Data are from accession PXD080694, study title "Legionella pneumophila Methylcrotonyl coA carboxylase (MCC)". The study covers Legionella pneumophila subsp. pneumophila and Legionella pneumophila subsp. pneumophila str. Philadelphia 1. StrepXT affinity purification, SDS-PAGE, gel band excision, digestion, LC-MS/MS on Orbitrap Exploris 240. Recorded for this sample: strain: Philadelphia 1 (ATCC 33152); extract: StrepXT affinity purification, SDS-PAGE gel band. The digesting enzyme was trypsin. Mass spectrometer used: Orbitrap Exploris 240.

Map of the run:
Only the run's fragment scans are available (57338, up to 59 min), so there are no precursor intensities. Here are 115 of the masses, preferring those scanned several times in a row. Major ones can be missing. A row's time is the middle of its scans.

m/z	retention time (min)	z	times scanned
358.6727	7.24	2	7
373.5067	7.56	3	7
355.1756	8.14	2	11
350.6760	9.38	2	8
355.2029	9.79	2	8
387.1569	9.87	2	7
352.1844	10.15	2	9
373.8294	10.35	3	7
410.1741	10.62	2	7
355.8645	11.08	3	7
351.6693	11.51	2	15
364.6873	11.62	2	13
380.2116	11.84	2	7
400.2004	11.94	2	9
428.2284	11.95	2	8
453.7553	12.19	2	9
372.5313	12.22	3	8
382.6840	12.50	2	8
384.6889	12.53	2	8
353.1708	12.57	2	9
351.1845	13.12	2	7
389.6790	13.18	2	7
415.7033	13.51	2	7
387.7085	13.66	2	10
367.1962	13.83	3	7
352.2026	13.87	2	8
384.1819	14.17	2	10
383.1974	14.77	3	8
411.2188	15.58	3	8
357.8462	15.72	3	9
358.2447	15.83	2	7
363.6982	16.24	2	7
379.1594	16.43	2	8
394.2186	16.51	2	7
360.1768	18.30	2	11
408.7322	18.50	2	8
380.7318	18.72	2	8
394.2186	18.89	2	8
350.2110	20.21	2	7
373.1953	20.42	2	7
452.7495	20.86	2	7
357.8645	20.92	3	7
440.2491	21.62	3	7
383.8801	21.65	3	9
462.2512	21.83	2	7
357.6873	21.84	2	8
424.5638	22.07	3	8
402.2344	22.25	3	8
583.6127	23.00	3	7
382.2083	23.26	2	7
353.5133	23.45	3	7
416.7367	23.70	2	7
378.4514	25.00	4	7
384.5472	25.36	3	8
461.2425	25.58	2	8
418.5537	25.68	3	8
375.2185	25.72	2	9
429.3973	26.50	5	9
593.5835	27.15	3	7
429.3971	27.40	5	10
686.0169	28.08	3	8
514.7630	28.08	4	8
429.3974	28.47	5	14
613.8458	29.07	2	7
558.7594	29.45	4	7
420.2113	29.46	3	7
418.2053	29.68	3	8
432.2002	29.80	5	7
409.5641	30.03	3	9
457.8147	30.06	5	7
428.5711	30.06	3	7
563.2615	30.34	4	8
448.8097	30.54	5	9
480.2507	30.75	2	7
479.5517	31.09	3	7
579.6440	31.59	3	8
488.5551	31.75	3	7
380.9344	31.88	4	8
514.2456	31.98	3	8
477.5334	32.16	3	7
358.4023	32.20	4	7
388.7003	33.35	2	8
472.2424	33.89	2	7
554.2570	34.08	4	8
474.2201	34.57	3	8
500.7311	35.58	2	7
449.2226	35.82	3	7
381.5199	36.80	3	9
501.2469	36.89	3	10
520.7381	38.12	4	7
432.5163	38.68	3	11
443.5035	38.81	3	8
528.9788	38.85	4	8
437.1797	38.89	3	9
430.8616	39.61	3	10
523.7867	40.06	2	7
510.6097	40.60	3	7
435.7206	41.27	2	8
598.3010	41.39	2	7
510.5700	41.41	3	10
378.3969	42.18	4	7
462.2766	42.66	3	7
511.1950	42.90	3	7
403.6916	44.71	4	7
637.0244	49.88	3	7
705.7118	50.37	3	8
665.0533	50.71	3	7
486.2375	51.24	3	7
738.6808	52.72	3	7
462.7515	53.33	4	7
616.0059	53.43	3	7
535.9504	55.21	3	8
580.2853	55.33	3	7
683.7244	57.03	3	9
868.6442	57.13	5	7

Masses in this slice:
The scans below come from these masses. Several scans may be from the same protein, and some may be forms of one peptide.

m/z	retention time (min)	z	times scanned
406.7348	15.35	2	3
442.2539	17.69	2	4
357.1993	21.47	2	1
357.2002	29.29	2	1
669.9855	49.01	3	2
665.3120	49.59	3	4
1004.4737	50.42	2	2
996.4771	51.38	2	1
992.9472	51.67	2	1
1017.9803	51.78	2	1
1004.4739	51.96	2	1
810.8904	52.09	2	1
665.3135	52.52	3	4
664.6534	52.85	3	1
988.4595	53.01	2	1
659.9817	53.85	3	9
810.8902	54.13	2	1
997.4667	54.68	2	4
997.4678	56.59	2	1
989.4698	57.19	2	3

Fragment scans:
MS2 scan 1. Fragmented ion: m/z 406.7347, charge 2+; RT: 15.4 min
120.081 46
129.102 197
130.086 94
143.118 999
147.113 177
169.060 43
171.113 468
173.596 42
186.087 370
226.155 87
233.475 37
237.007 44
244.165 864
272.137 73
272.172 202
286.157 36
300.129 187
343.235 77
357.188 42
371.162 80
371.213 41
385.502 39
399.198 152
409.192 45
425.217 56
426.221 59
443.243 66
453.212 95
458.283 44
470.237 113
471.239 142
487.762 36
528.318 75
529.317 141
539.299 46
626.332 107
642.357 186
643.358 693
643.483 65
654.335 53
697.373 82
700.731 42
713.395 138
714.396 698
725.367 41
Annotation:
m/z 129.102: y1-H2O
m/z 130.086: y1-NH3
m/z 143.118: a2
m/z 147.113: y1
m/z 171.113: b2
m/z 186.087: internal AN
m/z 226.155: y2-H2O
m/z 244.165: y2
m/z 300.129: internal NAN
m/z 343.235: y3
m/z 399.198: internal NANV
m/z 453.212: b5-NH3
m/z 470.237: b5
m/z 528.318: y5
m/z 642.357: y6
m/z 713.395: y7
First choice: VANANVPK (confidence 99%)
Source protein: Propionyl CoA carboxylase beta subunit (lpg1827, Q5ZUH1)

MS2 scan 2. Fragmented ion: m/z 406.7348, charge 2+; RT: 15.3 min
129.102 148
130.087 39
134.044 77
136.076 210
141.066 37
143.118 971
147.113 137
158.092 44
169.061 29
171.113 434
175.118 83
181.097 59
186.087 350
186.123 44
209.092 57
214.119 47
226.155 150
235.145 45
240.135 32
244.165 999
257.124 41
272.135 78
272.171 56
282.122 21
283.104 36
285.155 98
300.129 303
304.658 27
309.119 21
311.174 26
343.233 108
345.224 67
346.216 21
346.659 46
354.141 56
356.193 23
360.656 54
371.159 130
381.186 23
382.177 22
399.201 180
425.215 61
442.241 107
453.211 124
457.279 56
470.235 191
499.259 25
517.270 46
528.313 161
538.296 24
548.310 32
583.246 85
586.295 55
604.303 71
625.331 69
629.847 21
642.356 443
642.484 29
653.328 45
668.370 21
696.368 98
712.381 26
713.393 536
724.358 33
Same precursor as scan 1 and at about the same time. The peaks in common include scan 1's b2, b5, y1, y2, y3, y5, y6 and y7.
Annotation:
m/z 129.102: y1-H2O
m/z 130.087: y1-NH3
m/z 143.118: a2
m/z 147.113: y1
m/z 158.092: internal AN-CO
m/z 171.113: b2
m/z 186.087: internal AN
m/z 186.123: internal NV-CO
m/z 214.119: internal NV
m/z 226.155: y2-H2O
m/z 244.165: y2
m/z 257.124: internal ANA
m/z 285.155: b3
m/z 300.129: internal NAN
m/z 311.174: internal NVP
m/z 343.233: y3
m/z 356.193: b4
m/z 399.201: internal NANV
m/z 442.241: a5
m/z 453.211: b5-NH3
m/z 457.279: y4
m/z 470.235: b5
m/z 528.313: y5
m/z 625.331: y6-NH3
m/z 642.356: y6
m/z 696.368: y7-NH3
m/z 713.393: y7
First choice: VANANVPK (confidence 99%)
Source protein: Propionyl CoA carboxylase beta subunit (lpg1827, Q5ZUH1)

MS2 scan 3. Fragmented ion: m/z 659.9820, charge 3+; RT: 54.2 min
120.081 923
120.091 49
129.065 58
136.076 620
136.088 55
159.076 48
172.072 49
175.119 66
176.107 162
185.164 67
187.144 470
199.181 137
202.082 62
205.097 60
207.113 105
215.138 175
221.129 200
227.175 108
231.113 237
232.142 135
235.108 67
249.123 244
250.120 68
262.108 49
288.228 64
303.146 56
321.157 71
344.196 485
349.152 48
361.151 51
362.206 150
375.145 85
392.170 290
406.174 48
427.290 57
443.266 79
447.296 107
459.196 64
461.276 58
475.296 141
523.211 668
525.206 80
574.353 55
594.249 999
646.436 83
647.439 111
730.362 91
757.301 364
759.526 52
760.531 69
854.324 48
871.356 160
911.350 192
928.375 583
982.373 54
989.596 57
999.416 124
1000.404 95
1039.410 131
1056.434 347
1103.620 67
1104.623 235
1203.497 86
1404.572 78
Annotation:
m/z 120.081: F immonium
m/z 129.065: internal GA
m/z 136.076: Y immonium
m/z 172.072: internal GN
m/z 175.119: y1
m/z 187.144: internal TI-CO
m/z 199.181: internal II-CO
m/z 202.082: internal GGS
m/z 205.097: internal FG
m/z 207.113: internal SF-CO
m/z 215.138: internal TI
m/z 221.129: a2
m/z 227.175: internal II
m/z 231.113: b2-H2O
m/z 232.142: y2
m/z 235.108: internal SF
m/z 249.123: b2
m/z 262.108: y4++
m/z 344.196: b3-H2O
m/z 349.152: internal NYA
m/z 362.206: b3
m/z 375.145: y3-NH3
m/z 392.170: y3
m/z 406.174: internal AGNY
m/z 427.290: internal TIIV
m/z 447.296: a4
m/z 475.296: b4
m/z 523.211: y4
m/z 574.353: b5
m/z 594.249: y5
m/z 757.301: y6
m/z 854.324: y7-NH3
m/z 871.356: y7
m/z 911.350: y8-NH3
m/z 928.375: y8
m/z 982.373: y9-NH3
m/z 999.416: y9
m/z 1039.410: y10-NH3
m/z 1056.434: y10
m/z 1203.497: y11
m/z 1404.572: y14
First choice: FTIIVGGSFGAGNYAMC[+57.0215]GR (confidence 99%)
Source protein: Propionyl CoA carboxylase beta subunit (lpg1827, Q5ZUH1)

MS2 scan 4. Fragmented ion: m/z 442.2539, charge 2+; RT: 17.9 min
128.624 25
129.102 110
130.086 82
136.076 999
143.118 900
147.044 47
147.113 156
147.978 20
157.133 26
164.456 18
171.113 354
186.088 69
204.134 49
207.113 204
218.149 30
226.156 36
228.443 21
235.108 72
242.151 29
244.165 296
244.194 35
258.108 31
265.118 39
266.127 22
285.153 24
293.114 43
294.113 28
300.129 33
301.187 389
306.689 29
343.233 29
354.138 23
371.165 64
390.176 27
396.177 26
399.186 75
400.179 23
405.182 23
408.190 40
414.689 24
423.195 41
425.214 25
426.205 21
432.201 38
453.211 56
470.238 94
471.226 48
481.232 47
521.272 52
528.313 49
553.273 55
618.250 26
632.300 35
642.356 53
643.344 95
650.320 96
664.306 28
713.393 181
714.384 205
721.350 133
Compared with scan 2, the neutral mass is about 71.04 Da heavier. Shared peaks include that scan's y1, y2, y3, y5, y6 and y7. Moved by the same mass: scan 2's b2 to 242.151 (b3 here).
Annotation:
m/z 129.102: y1-H2O
m/z 130.086: y1-NH3
m/z 143.118: a2
m/z 147.113: y1
m/z 171.113: b2
m/z 226.156: y2-H2O
m/z 242.151: b3
m/z 244.165: y2
m/z 285.153: internal VAN
m/z 300.129: internal NAN
m/z 343.233: y3
m/z 371.165: internal ANAN
m/z 528.313: y5
m/z 642.356: y6
m/z 713.393: y7
First choice: AVANANVPK (confidence 99%)
Source protein: Propionyl CoA carboxylase beta subunit (lpg1827, Q5ZUH1)

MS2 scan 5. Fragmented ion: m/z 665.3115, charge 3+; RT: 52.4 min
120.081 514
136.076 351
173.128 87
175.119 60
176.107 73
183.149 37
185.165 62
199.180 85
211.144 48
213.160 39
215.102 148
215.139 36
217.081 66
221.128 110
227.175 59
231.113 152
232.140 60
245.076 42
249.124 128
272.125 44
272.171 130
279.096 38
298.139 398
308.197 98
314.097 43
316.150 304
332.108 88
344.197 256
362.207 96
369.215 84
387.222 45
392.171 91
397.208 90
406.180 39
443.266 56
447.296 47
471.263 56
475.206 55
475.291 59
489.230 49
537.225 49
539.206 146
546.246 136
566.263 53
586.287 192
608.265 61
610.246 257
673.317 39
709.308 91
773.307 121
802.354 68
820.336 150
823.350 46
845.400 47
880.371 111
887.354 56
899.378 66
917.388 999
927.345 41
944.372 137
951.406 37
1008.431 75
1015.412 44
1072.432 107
Compared with scan 3, this peptide measures about 15.99 Da heavier. Recurring here: that scan's b2, b3, b4, y1, y2 and y3. Moved by the same mass: scan 3's y4 to 539.206, y5 to 610.246, y6 to 773.307, y7 to 887.354, y8 to 944.372.
Annotation:
m/z 120.081: F immonium
m/z 136.076: Y immonium
m/z 175.119: y1
m/z 221.128: a2
m/z 231.113: b2-H2O
m/z 232.140: y2
m/z 249.124: b2
m/z 344.197: b3-H2O
m/z 362.207: b3
m/z 392.171: y3
m/z 447.296: a4
m/z 475.206: y4-CH4SO
m/z 475.291: b4
m/z 539.206: y4
m/z 546.246: y5-CH4SO
m/z 610.246: y5
m/z 709.308: y6-CH4SO
m/z 773.307: y6
m/z 823.350: y7-CH4SO
m/z 880.371: y8-CH4SO
m/z 887.354: y7
m/z 927.345: y8-NH3
m/z 944.372: y8
m/z 951.406: y9-CH4SO
m/z 1008.431: y10-CH4SO
m/z 1015.412: y9
m/z 1072.432: y10
First choice: FTIIVGGSFGAGNYAM[+15.9949]C[+57.0215]GR (confidence 99%)
Source protein: Propionyl CoA carboxylase beta subunit (lpg1827, Q5ZUH1)

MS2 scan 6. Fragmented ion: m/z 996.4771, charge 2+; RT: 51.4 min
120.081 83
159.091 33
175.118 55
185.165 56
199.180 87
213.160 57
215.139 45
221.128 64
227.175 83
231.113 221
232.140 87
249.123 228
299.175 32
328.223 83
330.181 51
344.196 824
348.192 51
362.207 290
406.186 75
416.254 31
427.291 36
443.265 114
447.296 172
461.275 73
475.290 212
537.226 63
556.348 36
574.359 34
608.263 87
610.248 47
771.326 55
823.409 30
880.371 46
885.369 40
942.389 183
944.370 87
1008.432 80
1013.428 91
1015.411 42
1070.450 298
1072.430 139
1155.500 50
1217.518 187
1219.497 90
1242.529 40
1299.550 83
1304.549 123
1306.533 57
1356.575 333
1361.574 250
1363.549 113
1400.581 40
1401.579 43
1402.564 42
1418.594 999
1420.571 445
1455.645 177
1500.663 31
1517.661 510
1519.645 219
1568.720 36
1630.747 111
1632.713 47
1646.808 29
Compared with scan 3, the neutral mass is about 14.02 Da heavier. Shared peaks include that scan's b2, b3, b4, b5, y1 and y2. Moved by the same mass: scan 3's y3 to 406.186, y4 to 537.226, y5 to 608.263, y6 to 771.326, y7 to 885.369.
Annotation:
m/z 120.081: F immonium
m/z 175.118: y1
m/z 185.165: internal IV-CO
m/z 199.180: internal II-CO
m/z 213.160: internal IV
m/z 215.139: internal TI
m/z 221.128: a2
m/z 227.175: internal II
m/z 231.113: b2-H2O
m/z 232.140: y2
m/z 249.123: b2
m/z 328.223: internal TII
m/z 344.196: b3-H2O
m/z 362.207: b3
m/z 406.186: y3
m/z 427.291: internal TIIV
m/z 447.296: a4
m/z 475.290: b4
m/z 537.226: y4
m/z 556.348: b5-H2O
m/z 574.359: b5
m/z 608.263: y5
m/z 771.326: y6
m/z 885.369: y7
m/z 942.389: y8
m/z 1013.428: y9
m/z 1070.450: y10
m/z 1217.518: y11
m/z 1304.549: y12
m/z 1361.574: y13
m/z 1400.581: y14-H2O
m/z 1401.579: y14-H2O isotope
m/z 1418.594: y14
m/z 1517.661: y15
m/z 1630.747: y16
First choice: FTIIVGGSFGAGNYAMC[+71.0371]GR (confidence 90%)
Source protein: Propionyl CoA carboxylase beta subunit (lpg1827, Q5ZUH1)

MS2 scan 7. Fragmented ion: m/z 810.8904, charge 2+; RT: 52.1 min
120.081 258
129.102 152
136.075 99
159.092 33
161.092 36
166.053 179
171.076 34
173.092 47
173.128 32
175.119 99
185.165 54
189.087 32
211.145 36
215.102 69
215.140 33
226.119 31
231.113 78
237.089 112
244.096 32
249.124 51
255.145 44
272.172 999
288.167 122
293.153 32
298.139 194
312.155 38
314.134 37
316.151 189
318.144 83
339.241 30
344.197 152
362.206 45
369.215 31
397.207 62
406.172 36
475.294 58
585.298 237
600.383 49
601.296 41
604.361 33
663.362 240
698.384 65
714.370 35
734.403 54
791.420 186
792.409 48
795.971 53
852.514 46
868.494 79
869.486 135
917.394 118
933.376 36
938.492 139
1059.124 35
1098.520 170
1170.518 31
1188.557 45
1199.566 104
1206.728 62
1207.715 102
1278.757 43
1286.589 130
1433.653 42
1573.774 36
Compared with scan 5, the neutral mass is about 373.15 Da lighter. The peaks in common include scan 5's b2, b3 and b4.
Annotation:
m/z 120.081: F immonium
m/z 136.075: Y immonium
m/z 166.053: y1
m/z 173.092: y2-CH4SO
m/z 231.113: b2-H2O
m/z 237.089: y2
m/z 249.124: b2
m/z 344.197: b3-H2O
m/z 362.206: b3
m/z 475.294: b4
m/z 933.376: y9
First choice: FTIIVGGSFGAGNYAM[+15.9949] (confidence 85%)
Source protein: Propionyl CoA carboxylase beta subunit (lpg1827, Q5ZUH1)

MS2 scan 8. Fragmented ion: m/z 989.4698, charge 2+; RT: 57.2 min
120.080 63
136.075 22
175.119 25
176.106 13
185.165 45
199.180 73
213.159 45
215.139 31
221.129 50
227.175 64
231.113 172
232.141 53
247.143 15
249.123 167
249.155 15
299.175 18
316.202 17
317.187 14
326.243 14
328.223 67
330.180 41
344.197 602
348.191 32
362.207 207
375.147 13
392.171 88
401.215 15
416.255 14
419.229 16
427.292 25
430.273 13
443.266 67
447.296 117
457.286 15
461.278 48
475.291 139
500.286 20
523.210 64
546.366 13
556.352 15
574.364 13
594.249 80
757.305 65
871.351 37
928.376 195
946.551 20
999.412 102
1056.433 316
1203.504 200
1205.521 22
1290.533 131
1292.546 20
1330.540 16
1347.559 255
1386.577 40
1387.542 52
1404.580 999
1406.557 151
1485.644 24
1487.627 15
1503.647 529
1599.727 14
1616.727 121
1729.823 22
The same neutral mass as scan 3, at another charge, but 3 min later. The peaks in common include scan 3's y5, y6, y7, y8, y9, y10, y11 and y14.
Annotation:
m/z 120.080: F immonium
m/z 136.075: Y immonium
m/z 175.119: y1
m/z 185.165: internal IV-CO
m/z 199.180: internal II-CO
m/z 213.159: internal IV
m/z 215.139: internal TI
m/z 221.129: a2
m/z 227.175: internal II
m/z 231.113: b2-H2O
m/z 232.141: y2
m/z 249.123: b2
m/z 326.243: internal IIV
m/z 328.223: internal TII
m/z 344.197: b3-H2O
m/z 362.207: b3
m/z 375.147: y3-NH3
m/z 392.171: y3
m/z 427.292: internal TIIV
m/z 447.296: a4
m/z 475.291: b4
m/z 523.210: y4
m/z 546.366: a5
m/z 556.352: b5-H2O
m/z 574.364: b5
m/z 594.249: y5
m/z 757.305: y6
m/z 871.351: y7
m/z 928.376: y8
m/z 999.412: y9
m/z 1056.433: y10
m/z 1203.504: y11
m/z 1290.533: y12
m/z 1330.540: y13-NH3
m/z 1347.559: y13
m/z 1386.577: y14-H2O
m/z 1387.542: y14-NH3
m/z 1404.580: y14
m/z 1485.644: y15-H2O
m/z 1503.647: y15
m/z 1616.727: y16
m/z 1729.823: y17
First choice: FTIIVGGSFGAGNYAMC[+57.0215]GR (confidence 99%)
Source protein: Propionyl CoA carboxylase beta subunit (lpg1827, Q5ZUH1)

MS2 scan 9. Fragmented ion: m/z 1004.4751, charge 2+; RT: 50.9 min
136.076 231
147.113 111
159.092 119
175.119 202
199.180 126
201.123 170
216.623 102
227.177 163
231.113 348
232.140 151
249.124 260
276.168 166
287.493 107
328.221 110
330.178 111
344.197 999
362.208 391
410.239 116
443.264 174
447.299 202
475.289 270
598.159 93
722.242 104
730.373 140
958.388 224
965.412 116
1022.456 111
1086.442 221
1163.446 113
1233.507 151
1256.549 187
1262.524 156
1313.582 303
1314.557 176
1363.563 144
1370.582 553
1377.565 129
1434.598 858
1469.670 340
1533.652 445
Compared with scan 5, the neutral mass is about 14.02 Da heavier. Shared peaks include that scan's b2, b3, b4, y1 and y2. Shifted by that mass: that scan's y8 to 958.388, y10 to 1086.442.
Annotation:
m/z 136.076: Y immonium
m/z 175.119: y1
m/z 199.180: internal II-CO
m/z 227.177: internal II
m/z 231.113: b2-H2O
m/z 232.140: y2
m/z 249.124: b2
m/z 328.221: internal TII
m/z 344.197: b3-H2O
m/z 362.208: b3
m/z 447.299: a4
m/z 475.289: b4
m/z 958.388: y8
m/z 1086.442: y10
m/z 1233.507: y11
m/z 1256.549: y12-CH4SO
m/z 1370.582: y14-CH4SO
m/z 1377.565: y13
m/z 1434.598: y14
m/z 1533.652: y15
First choice: FTIIVGGSFGAGNYAM[+15.9949]C[+71.0371]GR (confidence 70%)
Source protein: Propionyl CoA carboxylase beta subunit (lpg1827, Q5ZUH1), if the peptide is right

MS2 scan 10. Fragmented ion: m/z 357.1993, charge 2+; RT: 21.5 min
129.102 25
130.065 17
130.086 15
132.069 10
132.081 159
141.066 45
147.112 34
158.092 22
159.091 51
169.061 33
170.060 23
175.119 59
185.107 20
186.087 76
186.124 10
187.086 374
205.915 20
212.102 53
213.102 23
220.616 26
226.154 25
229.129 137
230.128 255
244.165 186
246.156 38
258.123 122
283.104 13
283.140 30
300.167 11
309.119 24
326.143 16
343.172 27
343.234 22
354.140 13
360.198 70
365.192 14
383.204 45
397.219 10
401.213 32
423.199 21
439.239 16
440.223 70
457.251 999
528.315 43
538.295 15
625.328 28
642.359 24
Relative to scan 1, this peptide measures about 99.07 Da lighter. The peaks in common include that scan's y1, y2, y3, y5 and y6.
Annotation:
m/z 129.102: y1-H2O
m/z 130.086: y1-NH3
m/z 147.112: y1
m/z 158.092: a2
m/z 169.061: b2-NH3
m/z 186.087: b2
m/z 226.154: y2-H2O
m/z 229.129: a3
m/z 244.165: y2
m/z 343.234: y3
m/z 354.140: b4-NH3
m/z 528.315: y5
m/z 625.328: y6-NH3
m/z 642.359: y6
First choice: ANANVPK (confidence 99%)
Source protein: Propionyl CoA carboxylase beta subunit (lpg1827, Q5ZUH1)

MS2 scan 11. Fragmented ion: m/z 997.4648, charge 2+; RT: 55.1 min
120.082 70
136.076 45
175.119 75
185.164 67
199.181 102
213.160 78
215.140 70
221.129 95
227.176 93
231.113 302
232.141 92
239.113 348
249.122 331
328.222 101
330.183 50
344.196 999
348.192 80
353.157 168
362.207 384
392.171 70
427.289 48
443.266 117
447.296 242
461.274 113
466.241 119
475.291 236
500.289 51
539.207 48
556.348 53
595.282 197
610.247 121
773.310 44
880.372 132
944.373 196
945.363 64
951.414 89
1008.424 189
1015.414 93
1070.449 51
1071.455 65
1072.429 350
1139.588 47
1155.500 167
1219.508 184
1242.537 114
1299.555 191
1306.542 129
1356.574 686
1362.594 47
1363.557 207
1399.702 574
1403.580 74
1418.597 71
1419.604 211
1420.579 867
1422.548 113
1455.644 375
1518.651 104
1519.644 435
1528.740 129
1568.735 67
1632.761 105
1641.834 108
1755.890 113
Same neutral mass as scan 5, at another charge, but 3 min later. Recurring here: that scan's y2, y3, y4, y5, y6, y8, y9 and y10.
Annotation:
m/z 120.082: F immonium
m/z 136.076: Y immonium
m/z 175.119: y1
m/z 185.164: internal IV-CO
m/z 199.181: internal II-CO
m/z 213.160: internal IV
m/z 215.140: internal TI
m/z 221.129: a2
m/z 227.176: internal II
m/z 231.113: b2-H2O
m/z 232.141: y2
m/z 249.122: b2
m/z 328.222: internal TII
m/z 344.196: b3-H2O
m/z 362.207: b3
m/z 392.171: y3
m/z 427.289: internal TIIV
m/z 447.296: a4
m/z 475.291: b4
m/z 539.207: y4
m/z 556.348: b5-H2O
m/z 610.247: y5
m/z 773.310: y6
m/z 880.372: y8-CH4SO
m/z 944.373: y8
m/z 951.414: y9-CH4SO
m/z 1015.414: y9
m/z 1072.429: y10
m/z 1155.500: y11-CH4SO
m/z 1219.508: y11
m/z 1242.537: y12-CH4SO
m/z 1299.555: y13-CH4SO
m/z 1306.542: y12
m/z 1356.574: y14-CH4SO
m/z 1363.557: y13
m/z 1420.579: y14
m/z 1455.644: y15-CH4SO
m/z 1519.644: y15
m/z 1568.735: y16-CH4SO
First choice: FTIIVGGSFGAGNYAM[+15.9949]C[+57.0215]GR (confidence 99%)
Source protein: Propionyl CoA carboxylase beta subunit (lpg1827, Q5ZUH1)

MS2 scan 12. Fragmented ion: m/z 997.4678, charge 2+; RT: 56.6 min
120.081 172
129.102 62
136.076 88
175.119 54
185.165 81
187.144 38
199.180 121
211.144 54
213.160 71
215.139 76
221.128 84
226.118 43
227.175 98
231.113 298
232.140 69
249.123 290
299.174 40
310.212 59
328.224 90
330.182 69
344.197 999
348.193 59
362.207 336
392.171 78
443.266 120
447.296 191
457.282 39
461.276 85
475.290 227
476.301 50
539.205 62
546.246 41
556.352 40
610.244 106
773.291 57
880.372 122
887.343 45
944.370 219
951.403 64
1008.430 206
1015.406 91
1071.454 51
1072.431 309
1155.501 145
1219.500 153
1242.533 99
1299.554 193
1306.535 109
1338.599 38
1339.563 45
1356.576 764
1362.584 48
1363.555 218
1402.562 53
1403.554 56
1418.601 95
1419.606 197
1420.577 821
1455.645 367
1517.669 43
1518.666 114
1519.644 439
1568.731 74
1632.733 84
Same precursor as scan 11. The peaks in common include scan 11's y8, y9, y10, y11, y12, y13, y14 and y15.
Annotation:
m/z 120.081: F immonium
m/z 136.076: Y immonium
m/z 175.119: y1
m/z 185.165: internal IV-CO
m/z 187.144: internal TI-CO
m/z 199.180: internal II-CO
m/z 213.160: internal IV
m/z 215.139: internal TI
m/z 221.128: a2
m/z 227.175: internal II
m/z 231.113: b2-H2O
m/z 232.140: y2
m/z 249.123: b2
m/z 310.212: internal TII-H2O
m/z 328.224: internal TII
m/z 344.197: b3-H2O
m/z 362.207: b3
m/z 392.171: y3
m/z 447.296: a4
m/z 457.282: b4-H2O
m/z 475.290: b4
m/z 539.205: y4
m/z 546.246: y5-CH4SO
m/z 556.352: b5-H2O
m/z 610.244: y5
m/z 880.372: y8-CH4SO
m/z 887.343: y7
m/z 944.370: y8
m/z 1008.430: y10-CH4SO
m/z 1015.406: y9
m/z 1072.431: y10
m/z 1155.501: y11-CH4SO
m/z 1219.500: y11
m/z 1242.533: y12-CH4SO
m/z 1299.554: y13-CH4SO
m/z 1306.535: y12
m/z 1356.576: y14-CH4SO
m/z 1363.555: y13
m/z 1402.562: y14-H2O
m/z 1403.554: y14-NH3
m/z 1420.577: y14
m/z 1455.645: y15-CH4SO
m/z 1519.644: y15
m/z 1568.731: y16-CH4SO
m/z 1632.733: y16
First choice: FTIIVGGSFGAGNYAM[+15.9949]C[+57.0215]GR (confidence 99%)
Source protein: Propionyl CoA carboxylase beta subunit (lpg1827, Q5ZUH1)

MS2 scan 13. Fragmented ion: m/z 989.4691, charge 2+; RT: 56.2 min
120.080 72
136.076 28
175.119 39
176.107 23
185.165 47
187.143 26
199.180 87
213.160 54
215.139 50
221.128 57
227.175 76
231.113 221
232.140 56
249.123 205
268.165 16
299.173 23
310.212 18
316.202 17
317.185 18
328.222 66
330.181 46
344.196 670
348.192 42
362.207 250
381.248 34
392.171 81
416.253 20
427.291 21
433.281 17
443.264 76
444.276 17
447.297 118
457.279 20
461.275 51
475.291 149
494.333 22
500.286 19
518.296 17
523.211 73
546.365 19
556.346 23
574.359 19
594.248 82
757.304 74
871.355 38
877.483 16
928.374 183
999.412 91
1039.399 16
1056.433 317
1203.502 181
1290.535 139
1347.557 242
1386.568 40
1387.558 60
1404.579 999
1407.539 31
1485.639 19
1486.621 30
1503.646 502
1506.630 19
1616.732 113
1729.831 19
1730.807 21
Same neutral mass as scan 3, at another charge, but 2 min later. Shared peaks include scan 3's y5, y6, y7, y8, y9, y10, y11 and y14.
Annotation:
m/z 120.080: F immonium
m/z 136.076: Y immonium
m/z 175.119: y1
m/z 185.165: internal IV-CO
m/z 187.143: internal TI-CO
m/z 199.180: internal II-CO
m/z 213.160: internal IV
m/z 215.139: internal TI
m/z 221.128: a2
m/z 227.175: internal II
m/z 231.113: b2-H2O
m/z 232.140: y2
m/z 249.123: b2
m/z 310.212: internal TII-H2O
m/z 328.222: internal TII
m/z 344.196: b3-H2O
m/z 362.207: b3
m/z 392.171: y3
m/z 427.291: internal TIIV
m/z 447.297: a4
m/z 457.279: b4-H2O
m/z 475.291: b4
m/z 523.211: y4
m/z 546.365: a5
m/z 556.346: b5-H2O
m/z 574.359: b5
m/z 594.248: y5
m/z 757.304: y6
m/z 871.355: y7
m/z 928.374: y8
m/z 999.412: y9
m/z 1039.399: y10-NH3
m/z 1056.433: y10
m/z 1203.502: y11
m/z 1290.535: y12
m/z 1347.557: y13
m/z 1386.568: y14-H2O
m/z 1387.558: y14-NH3
m/z 1404.579: y14
m/z 1485.639: y15-H2O
m/z 1486.621: y15-NH3
m/z 1503.646: y15
m/z 1616.732: y16
First choice: FTIIVGGSFGAGNYAMC[+57.0215]GR (confidence 99%)
Source protein: Propionyl CoA carboxylase beta subunit (lpg1827, Q5ZUH1)

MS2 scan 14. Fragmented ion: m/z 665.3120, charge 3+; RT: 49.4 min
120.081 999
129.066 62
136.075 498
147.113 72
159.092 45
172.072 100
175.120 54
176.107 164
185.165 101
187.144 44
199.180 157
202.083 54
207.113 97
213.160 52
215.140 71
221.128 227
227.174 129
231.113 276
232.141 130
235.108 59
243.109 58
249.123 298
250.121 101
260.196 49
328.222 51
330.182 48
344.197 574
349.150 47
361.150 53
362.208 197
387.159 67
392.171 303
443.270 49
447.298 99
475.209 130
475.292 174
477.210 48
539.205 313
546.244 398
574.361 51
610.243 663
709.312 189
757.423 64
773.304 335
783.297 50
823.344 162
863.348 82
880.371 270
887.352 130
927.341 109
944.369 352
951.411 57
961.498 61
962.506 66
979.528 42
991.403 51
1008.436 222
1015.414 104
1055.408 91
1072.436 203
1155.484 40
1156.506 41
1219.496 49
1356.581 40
The same neutral mass as scan 11, at another charge, but 6 min earlier. The peaks in common include that scan's y3, y4, y5, y6, y8, y9, y10 and y11.
Annotation:
m/z 120.081: F immonium
m/z 129.066: internal GA
m/z 136.075: Y immonium
m/z 172.072: internal GN
m/z 175.120: y1
m/z 185.165: internal IV-CO
m/z 187.144: internal TI-CO
m/z 199.180: internal II-CO
m/z 202.083: internal GGS
m/z 207.113: internal SF-CO
m/z 213.160: internal IV
m/z 215.140: internal TI
m/z 221.128: a2
m/z 227.174: internal II
m/z 231.113: b2-H2O
m/z 232.141: y2
m/z 235.108: internal SF
m/z 243.109: internal AGN
m/z 249.123: b2
m/z 328.222: internal TII
m/z 344.197: b3-H2O
m/z 349.150: internal NYA
m/z 362.208: b3
m/z 387.159: y6++
m/z 392.171: y3
m/z 447.298: a4
m/z 475.209: y4-CH4SO
m/z 475.292: b4
m/z 539.205: y4
m/z 546.244: y5-CH4SO
m/z 574.361: b5
m/z 610.243: y5
m/z 709.312: y6-CH4SO
m/z 757.423: b8-H2O
m/z 773.304: y6
m/z 880.371: y8-CH4SO
m/z 887.352: y7
m/z 927.341: y8-NH3
m/z 944.369: y8
m/z 951.411: y9-CH4SO
m/z 979.528: b10
m/z 1008.436: y10-CH4SO
m/z 1015.414: y9
m/z 1055.408: y10-NH3
m/z 1072.436: y10
m/z 1219.496: y11
m/z 1356.581: y14-CH4SO
First choice: FTIIVGGSFGAGNYAM[+15.9949]C[+57.0215]GR (confidence 99%)
Source protein: Propionyl CoA carboxylase beta subunit (lpg1827, Q5ZUH1)

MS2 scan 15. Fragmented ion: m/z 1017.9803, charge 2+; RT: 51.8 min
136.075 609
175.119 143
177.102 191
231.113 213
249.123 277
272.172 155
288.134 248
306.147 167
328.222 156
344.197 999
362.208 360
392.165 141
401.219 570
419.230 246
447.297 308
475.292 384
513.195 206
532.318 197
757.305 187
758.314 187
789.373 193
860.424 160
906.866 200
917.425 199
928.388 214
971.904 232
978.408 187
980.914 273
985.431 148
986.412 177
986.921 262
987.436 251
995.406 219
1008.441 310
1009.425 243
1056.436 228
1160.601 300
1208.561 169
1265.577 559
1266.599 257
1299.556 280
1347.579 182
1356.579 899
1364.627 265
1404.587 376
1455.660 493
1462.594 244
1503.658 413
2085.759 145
Against scan 8, the neutral mass is about 57.02 Da heavier. Shared peaks include scan 8's y1, y3, y6, y8, y10, y13, y14 and y15. Shifted by that mass: scan 8's b2 to 306.147, b3 to 419.230, b4 to 532.318.
Annotation:
m/z 136.075: Y immonium
m/z 175.119: y1
m/z 177.102: a1
m/z 288.134: b2-H2O
m/z 306.147: b2
m/z 392.165: y3
m/z 401.219: b3-H2O
m/z 419.230: b3
m/z 532.318: b4
m/z 757.305: y6
m/z 928.388: y8
m/z 1056.436: y10
m/z 1347.579: y13
m/z 1404.587: y14
m/z 1503.658: y15
First choice: [+57.0215]-FTIIVGGSFGAGNYAMC[+57.0215]GR (confidence 60%)
Source protein: Propionyl CoA carboxylase beta subunit (lpg1827, Q5ZUH1), if the peptide is right

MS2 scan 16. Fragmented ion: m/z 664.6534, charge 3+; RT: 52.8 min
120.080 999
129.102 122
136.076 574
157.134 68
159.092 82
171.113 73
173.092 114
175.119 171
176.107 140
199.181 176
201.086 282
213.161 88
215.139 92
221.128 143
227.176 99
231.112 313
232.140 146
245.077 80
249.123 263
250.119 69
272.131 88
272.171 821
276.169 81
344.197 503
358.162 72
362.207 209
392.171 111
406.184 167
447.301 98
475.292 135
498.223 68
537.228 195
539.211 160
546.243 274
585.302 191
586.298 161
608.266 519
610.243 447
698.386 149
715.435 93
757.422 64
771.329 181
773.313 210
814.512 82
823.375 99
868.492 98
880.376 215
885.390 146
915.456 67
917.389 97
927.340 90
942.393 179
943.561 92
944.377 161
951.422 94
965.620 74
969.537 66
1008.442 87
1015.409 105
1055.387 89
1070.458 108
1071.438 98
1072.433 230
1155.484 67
Same neutral mass as scan 6, in a different charge state. The peaks in common include scan 6's y1, y2, y3, y4, y5, y6, y8 and y10.
Annotation:
m/z 120.080: F immonium
m/z 136.076: Y immonium
m/z 175.119: y1
m/z 199.181: internal II-CO
m/z 213.161: internal IV
m/z 215.139: internal TI
m/z 221.128: a2
m/z 227.176: internal II
m/z 231.112: b2-H2O
m/z 232.140: y2
m/z 249.123: b2
m/z 344.197: b3-H2O
m/z 362.207: b3
m/z 406.184: y3
m/z 475.292: b4
m/z 537.228: y4
m/z 608.266: y5
m/z 757.422: b8-H2O
m/z 771.329: y6
m/z 942.393: y8
m/z 1070.458: y10
First choice: FTIIVGGSFGAGNYAMC[+71.0371]GR (confidence 90%)
Source protein: Propionyl CoA carboxylase beta subunit (lpg1827, Q5ZUH1)

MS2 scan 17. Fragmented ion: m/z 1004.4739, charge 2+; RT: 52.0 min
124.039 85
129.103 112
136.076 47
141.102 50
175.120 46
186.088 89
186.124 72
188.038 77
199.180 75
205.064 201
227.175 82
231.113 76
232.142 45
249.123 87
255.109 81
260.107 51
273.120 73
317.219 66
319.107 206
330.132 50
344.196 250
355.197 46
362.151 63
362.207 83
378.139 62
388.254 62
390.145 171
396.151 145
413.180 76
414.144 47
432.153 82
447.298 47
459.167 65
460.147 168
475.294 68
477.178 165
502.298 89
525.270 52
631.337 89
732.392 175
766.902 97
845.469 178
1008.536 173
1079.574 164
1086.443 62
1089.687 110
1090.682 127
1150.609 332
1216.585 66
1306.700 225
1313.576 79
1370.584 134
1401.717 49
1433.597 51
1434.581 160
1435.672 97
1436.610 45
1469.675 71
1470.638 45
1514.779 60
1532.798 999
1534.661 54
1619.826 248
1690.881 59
Annotation:
m/z 136.076: Y immonium
m/z 175.120: y1
m/z 231.113: b2-H2O
m/z 232.142: y2
m/z 249.123: b2
m/z 344.196: b3-H2O
m/z 362.207: b3
m/z 447.298: a4
m/z 475.294: b4
m/z 1086.443: y10
m/z 1313.576: y13-CH4SO
m/z 1370.584: y14-CH4SO
m/z 1434.581: y14
First choice: FTIIVGGSFGAGNYAM[+15.9949]C[+71.0371]GR (confidence 35%)
Source protein: Propionyl CoA carboxylase beta subunit (lpg1827, Q5ZUH1), if the peptide is right

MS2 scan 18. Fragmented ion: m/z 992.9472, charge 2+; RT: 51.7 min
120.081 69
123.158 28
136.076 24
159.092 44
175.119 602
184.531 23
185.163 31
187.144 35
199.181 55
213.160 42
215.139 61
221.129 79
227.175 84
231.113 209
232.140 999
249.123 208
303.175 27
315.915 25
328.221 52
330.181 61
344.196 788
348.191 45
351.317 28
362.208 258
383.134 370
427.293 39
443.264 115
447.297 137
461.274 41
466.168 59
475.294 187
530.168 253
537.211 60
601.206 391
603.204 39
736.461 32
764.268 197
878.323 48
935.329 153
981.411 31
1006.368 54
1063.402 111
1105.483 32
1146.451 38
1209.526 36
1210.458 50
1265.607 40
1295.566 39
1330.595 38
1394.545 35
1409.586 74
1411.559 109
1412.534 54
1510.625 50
Against scan 5, this peptide measures about 9.03 Da lighter. Shared peaks include scan 5's b2, b3, b4, y1 and y2. Shifted by that mass: scan 5's y3 to 383.134, y4 to 530.168, y5 to 601.206, y6 to 764.268, y7 to 878.323.
Annotation:
m/z 120.081: F immonium
m/z 136.076: Y immonium
m/z 175.119: y1
m/z 185.163: internal IV-CO
m/z 187.144: internal TI-CO
m/z 199.181: internal II-CO
m/z 213.160: internal IV
m/z 215.139: internal TI
m/z 221.129: a2
m/z 227.175: internal II
m/z 231.113: b2-H2O
m/z 232.140: y2
m/z 249.123: b2
m/z 328.221: internal TII
m/z 344.196: b3-H2O
m/z 362.208: b3
m/z 383.134: y3
m/z 427.293: internal TIIV
m/z 447.297: a4
m/z 466.168: y4-CH4SO
m/z 475.294: b4
m/z 530.168: y4
m/z 537.211: y5-CH4SO
m/z 601.206: y5
m/z 764.268: y6
m/z 878.323: y7
m/z 935.329: y8
m/z 1006.368: y9
m/z 1063.402: y10
m/z 1210.458: y11
m/z 1411.559: y14
m/z 1510.625: y15
First choice: FTIIVGGSFGAGNYAM[+15.9949]C[+47.9847]GR (confidence 85%)
Source protein: Propionyl CoA carboxylase beta subunit (lpg1827, Q5ZUH1)

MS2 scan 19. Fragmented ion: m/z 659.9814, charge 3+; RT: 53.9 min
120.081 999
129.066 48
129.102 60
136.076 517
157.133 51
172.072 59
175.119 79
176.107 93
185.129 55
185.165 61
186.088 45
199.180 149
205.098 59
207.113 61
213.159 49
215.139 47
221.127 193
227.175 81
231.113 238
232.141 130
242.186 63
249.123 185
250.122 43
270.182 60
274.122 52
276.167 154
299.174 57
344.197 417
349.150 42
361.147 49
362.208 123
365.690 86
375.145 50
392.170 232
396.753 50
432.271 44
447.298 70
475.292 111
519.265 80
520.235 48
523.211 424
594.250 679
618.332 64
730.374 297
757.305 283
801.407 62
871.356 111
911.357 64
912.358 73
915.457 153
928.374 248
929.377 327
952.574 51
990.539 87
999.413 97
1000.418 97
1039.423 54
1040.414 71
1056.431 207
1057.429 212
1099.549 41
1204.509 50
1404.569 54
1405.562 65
The same neutral mass as scan 13, at another charge, but 2 min earlier. Recurring here: scan 13's y4, y5, y6, y7, y8, y9, y10 and y14.
Annotation:
m/z 120.081: F immonium
m/z 129.066: internal GA
m/z 136.076: Y immonium
m/z 172.072: internal GN
m/z 175.119: y1
m/z 185.165: internal IV-CO
m/z 186.088: internal GAG
m/z 199.180: internal II-CO
m/z 205.098: internal FG
m/z 213.159: internal IV
m/z 215.139: internal TI
m/z 221.127: a2
m/z 227.175: internal II
m/z 231.113: b2-H2O
m/z 232.141: y2
m/z 249.123: b2
m/z 270.182: internal IVG
m/z 344.197: b3-H2O
m/z 349.150: internal NYA
m/z 362.208: b3
m/z 375.145: y3-NH3
m/z 392.170: y3
m/z 447.298: a4
m/z 475.292: b4
m/z 523.211: y4
m/z 594.250: y5
m/z 757.305: y6
m/z 871.356: y7
m/z 911.357: y8-NH3
m/z 912.358: y8-NH3 isotope
m/z 928.374: y8
m/z 999.413: y9
m/z 1000.418: y9 isotope
m/z 1056.431: y10
m/z 1057.429: y10 isotope
m/z 1404.569: y14
m/z 1405.562: y14 isotope
First choice: FTIIVGGSFGAGNYAMC[+57.0215]GR (confidence 99%)
Source protein: Propionyl CoA carboxylase beta subunit (lpg1827, Q5ZUH1)

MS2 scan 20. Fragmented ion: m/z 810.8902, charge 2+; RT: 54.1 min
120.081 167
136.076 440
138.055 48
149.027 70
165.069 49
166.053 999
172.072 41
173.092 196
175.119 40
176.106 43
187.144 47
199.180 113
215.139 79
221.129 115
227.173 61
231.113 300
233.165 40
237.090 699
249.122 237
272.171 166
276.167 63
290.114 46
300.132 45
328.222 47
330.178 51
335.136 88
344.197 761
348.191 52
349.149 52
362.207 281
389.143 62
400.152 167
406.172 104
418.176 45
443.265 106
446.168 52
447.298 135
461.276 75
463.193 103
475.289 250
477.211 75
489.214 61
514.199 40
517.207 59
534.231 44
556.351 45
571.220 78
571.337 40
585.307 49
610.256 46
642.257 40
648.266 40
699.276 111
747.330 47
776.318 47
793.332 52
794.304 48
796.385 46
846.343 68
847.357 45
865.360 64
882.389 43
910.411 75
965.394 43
Same precursor as scan 7, but 2 min later. Recurring here: scan 7's b2, b3, b4, y1 and y2.
Annotation:
m/z 120.081: F immonium
m/z 136.076: Y immonium
m/z 166.053: y1
m/z 172.072: internal GN
m/z 173.092: y2-CH4SO
m/z 187.144: internal TI-CO
m/z 199.180: internal II-CO
m/z 215.139: internal TI
m/z 221.129: a2
m/z 227.173: internal II
m/z 231.113: b2-H2O
m/z 237.090: y2
m/z 249.122: b2
m/z 300.132: internal GAGN
m/z 328.222: internal TII
m/z 335.136: internal GNY
m/z 344.197: b3-H2O
m/z 349.149: internal NYA
m/z 362.207: b3
m/z 400.152: y3
m/z 406.172: internal AGNY
m/z 447.298: a4
m/z 475.289: b4
m/z 514.199: y4
m/z 556.351: b5-H2O
m/z 571.220: y5
m/z 642.257: y6
m/z 699.276: y7
m/z 846.343: y8
First choice: FTIIVGGSFGAGNYAM[+15.9949] (confidence 99%)
Source protein: Propionyl CoA carboxylase beta subunit (lpg1827, Q5ZUH1)

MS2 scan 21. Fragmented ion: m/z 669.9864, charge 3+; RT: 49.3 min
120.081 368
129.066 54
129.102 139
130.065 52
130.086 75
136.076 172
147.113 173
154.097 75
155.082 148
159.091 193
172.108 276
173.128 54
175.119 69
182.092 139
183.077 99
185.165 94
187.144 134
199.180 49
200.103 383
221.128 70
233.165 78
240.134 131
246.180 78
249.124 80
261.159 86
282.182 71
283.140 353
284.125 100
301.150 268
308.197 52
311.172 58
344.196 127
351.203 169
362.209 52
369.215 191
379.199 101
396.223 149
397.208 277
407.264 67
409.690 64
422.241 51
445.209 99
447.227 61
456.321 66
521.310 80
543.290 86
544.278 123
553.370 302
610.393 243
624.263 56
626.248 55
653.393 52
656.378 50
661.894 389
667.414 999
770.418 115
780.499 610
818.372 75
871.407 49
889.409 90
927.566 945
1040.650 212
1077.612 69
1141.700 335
Annotation: -
First choice: unknown

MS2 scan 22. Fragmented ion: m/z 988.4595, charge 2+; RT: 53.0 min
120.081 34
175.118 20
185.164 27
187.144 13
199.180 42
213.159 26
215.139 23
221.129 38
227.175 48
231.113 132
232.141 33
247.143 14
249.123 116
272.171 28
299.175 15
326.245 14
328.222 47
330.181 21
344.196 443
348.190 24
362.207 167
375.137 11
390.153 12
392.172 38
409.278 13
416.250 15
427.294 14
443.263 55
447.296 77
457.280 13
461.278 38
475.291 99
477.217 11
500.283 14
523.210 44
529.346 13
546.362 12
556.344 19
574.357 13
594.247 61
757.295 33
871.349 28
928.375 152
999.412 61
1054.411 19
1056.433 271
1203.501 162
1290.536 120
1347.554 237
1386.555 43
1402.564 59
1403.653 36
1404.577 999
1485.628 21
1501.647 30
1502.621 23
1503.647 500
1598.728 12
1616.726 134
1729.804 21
Annotation:
m/z 120.081: F immonium
m/z 175.118: y1
m/z 221.129: a2
m/z 231.113: b2-H2O
m/z 232.141: y2
m/z 249.123: b2
m/z 326.245: internal IIV
m/z 328.222: internal TII
m/z 344.196: b3-H2O
m/z 362.207: b3
m/z 392.172: y3
m/z 427.294: internal TIIV
m/z 447.296: a4
m/z 457.280: b4-H2O
m/z 475.291: b4
m/z 546.362: a5
m/z 556.344: b5-H2O
m/z 574.357: b5
m/z 1402.564: y14
m/z 1501.647: y15
First choice: FTIIVGGS[-18.0106]FGAGNYAM[+15.9949]C[+57.0215]GR (confidence 25%)
Source protein: Propionyl CoA carboxylase beta subunit (lpg1827, Q5ZUH1), if the peptide is right

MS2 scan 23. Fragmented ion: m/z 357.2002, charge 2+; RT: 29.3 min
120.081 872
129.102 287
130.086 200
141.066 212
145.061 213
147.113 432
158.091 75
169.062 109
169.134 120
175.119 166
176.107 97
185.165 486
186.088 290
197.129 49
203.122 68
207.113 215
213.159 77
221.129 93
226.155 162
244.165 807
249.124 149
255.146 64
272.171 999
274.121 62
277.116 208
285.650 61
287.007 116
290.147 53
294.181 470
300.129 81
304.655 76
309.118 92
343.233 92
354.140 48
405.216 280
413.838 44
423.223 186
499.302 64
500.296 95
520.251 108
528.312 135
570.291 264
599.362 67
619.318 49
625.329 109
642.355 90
The same precursor as scan 10, but 8 min later. Shared peaks include that scan's b2, y1, y2, y3, y5 and y6.
Annotation:
m/z 129.102: y1-H2O
m/z 130.086: y1-NH3
m/z 147.113: y1
m/z 158.091: a2
m/z 169.062: b2-NH3
m/z 186.088: b2
m/z 226.155: y2-H2O
m/z 244.165: y2
m/z 300.129: internal NAN
m/z 343.233: y3
m/z 354.140: b4-NH3
m/z 528.312: y5
m/z 625.329: y6-NH3
m/z 642.355: y6
First choice: ANANVPK (confidence 99%)
Source protein: Propionyl CoA carboxylase beta subunit (lpg1827, Q5ZUH1)

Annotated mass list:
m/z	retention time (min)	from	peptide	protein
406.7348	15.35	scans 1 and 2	VANANVPK	Propionyl CoA carboxylase beta subunit (Q5ZUH1)
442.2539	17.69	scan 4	AVANANVPK	Propionyl CoA carboxylase beta subunit (Q5ZUH1)
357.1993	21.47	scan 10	ANANVPK	Propionyl CoA carboxylase beta subunit (Q5ZUH1)
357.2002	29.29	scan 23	ANANVPK	Propionyl CoA carboxylase beta subunit (Q5ZUH1)
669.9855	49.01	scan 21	unassigned	-
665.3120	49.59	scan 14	FTIIVGGSFGAGNYAM[+15.9949]C[+57.0215]GR	Propionyl CoA carboxylase beta subunit (Q5ZUH1)
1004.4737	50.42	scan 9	FTIIVGGSFGAGNYAM[+15.9949]C[+71.0371]GR (uncertain)	Propionyl CoA carboxylase beta subunit (Q5ZUH1), if the peptide is right
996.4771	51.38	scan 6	FTIIVGGSFGAGNYAMC[+71.0371]GR	Propionyl CoA carboxylase beta subunit (Q5ZUH1)
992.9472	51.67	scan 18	FTIIVGGSFGAGNYAM[+15.9949]C[+47.9847]GR	Propionyl CoA carboxylase beta subunit (Q5ZUH1)
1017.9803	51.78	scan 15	[+57.0215]-FTIIVGGSFGAGNYAMC[+57.0215]GR (uncertain)	Propionyl CoA carboxylase beta subunit (Q5ZUH1), if the peptide is right
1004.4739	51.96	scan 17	FTIIVGGSFGAGNYAM[+15.9949]C[+71.0371]GR (only a guess)	Propionyl CoA carboxylase beta subunit (Q5ZUH1), if the peptide is right
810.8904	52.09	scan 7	FTIIVGGSFGAGNYAM[+15.9949]	Propionyl CoA carboxylase beta subunit (Q5ZUH1)
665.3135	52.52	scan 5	FTIIVGGSFGAGNYAM[+15.9949]C[+57.0215]GR	Propionyl CoA carboxylase beta subunit (Q5ZUH1)
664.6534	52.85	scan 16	FTIIVGGSFGAGNYAMC[+71.0371]GR	Propionyl CoA carboxylase beta subunit (Q5ZUH1)
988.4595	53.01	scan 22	FTIIVGGS[-18.0106]FGAGNYAM[+15.9949]C[+57.0215]GR (only a guess)	Propionyl CoA carboxylase beta subunit (Q5ZUH1), if the peptide is right
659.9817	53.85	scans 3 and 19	FTIIVGGSFGAGNYAMC[+57.0215]GR	Propionyl CoA carboxylase beta subunit (Q5ZUH1)
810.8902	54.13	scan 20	FTIIVGGSFGAGNYAM[+15.9949]	Propionyl CoA carboxylase beta subunit (Q5ZUH1)
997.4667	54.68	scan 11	FTIIVGGSFGAGNYAM[+15.9949]C[+57.0215]GR	Propionyl CoA carboxylase beta subunit (Q5ZUH1)
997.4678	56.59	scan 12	FTIIVGGSFGAGNYAM[+15.9949]C[+57.0215]GR	Propionyl CoA carboxylase beta subunit (Q5ZUH1)
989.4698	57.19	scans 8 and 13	FTIIVGGSFGAGNYAMC[+57.0215]GR	Propionyl CoA carboxylase beta subunit (Q5ZUH1)

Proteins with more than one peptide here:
- Scans 1, 2, 3, 4, 5, 6, 7, 8, 10, 11, 12, 13, 14, 16, 18, 19, 20 and 23: 5 peptides of Propionyl CoA carboxylase beta subunit (lpg1827, Q5ZUH1). These scans cover residues 400-427 of its 535 residues. Scans 9, 15, 17 and 22 may belong here too.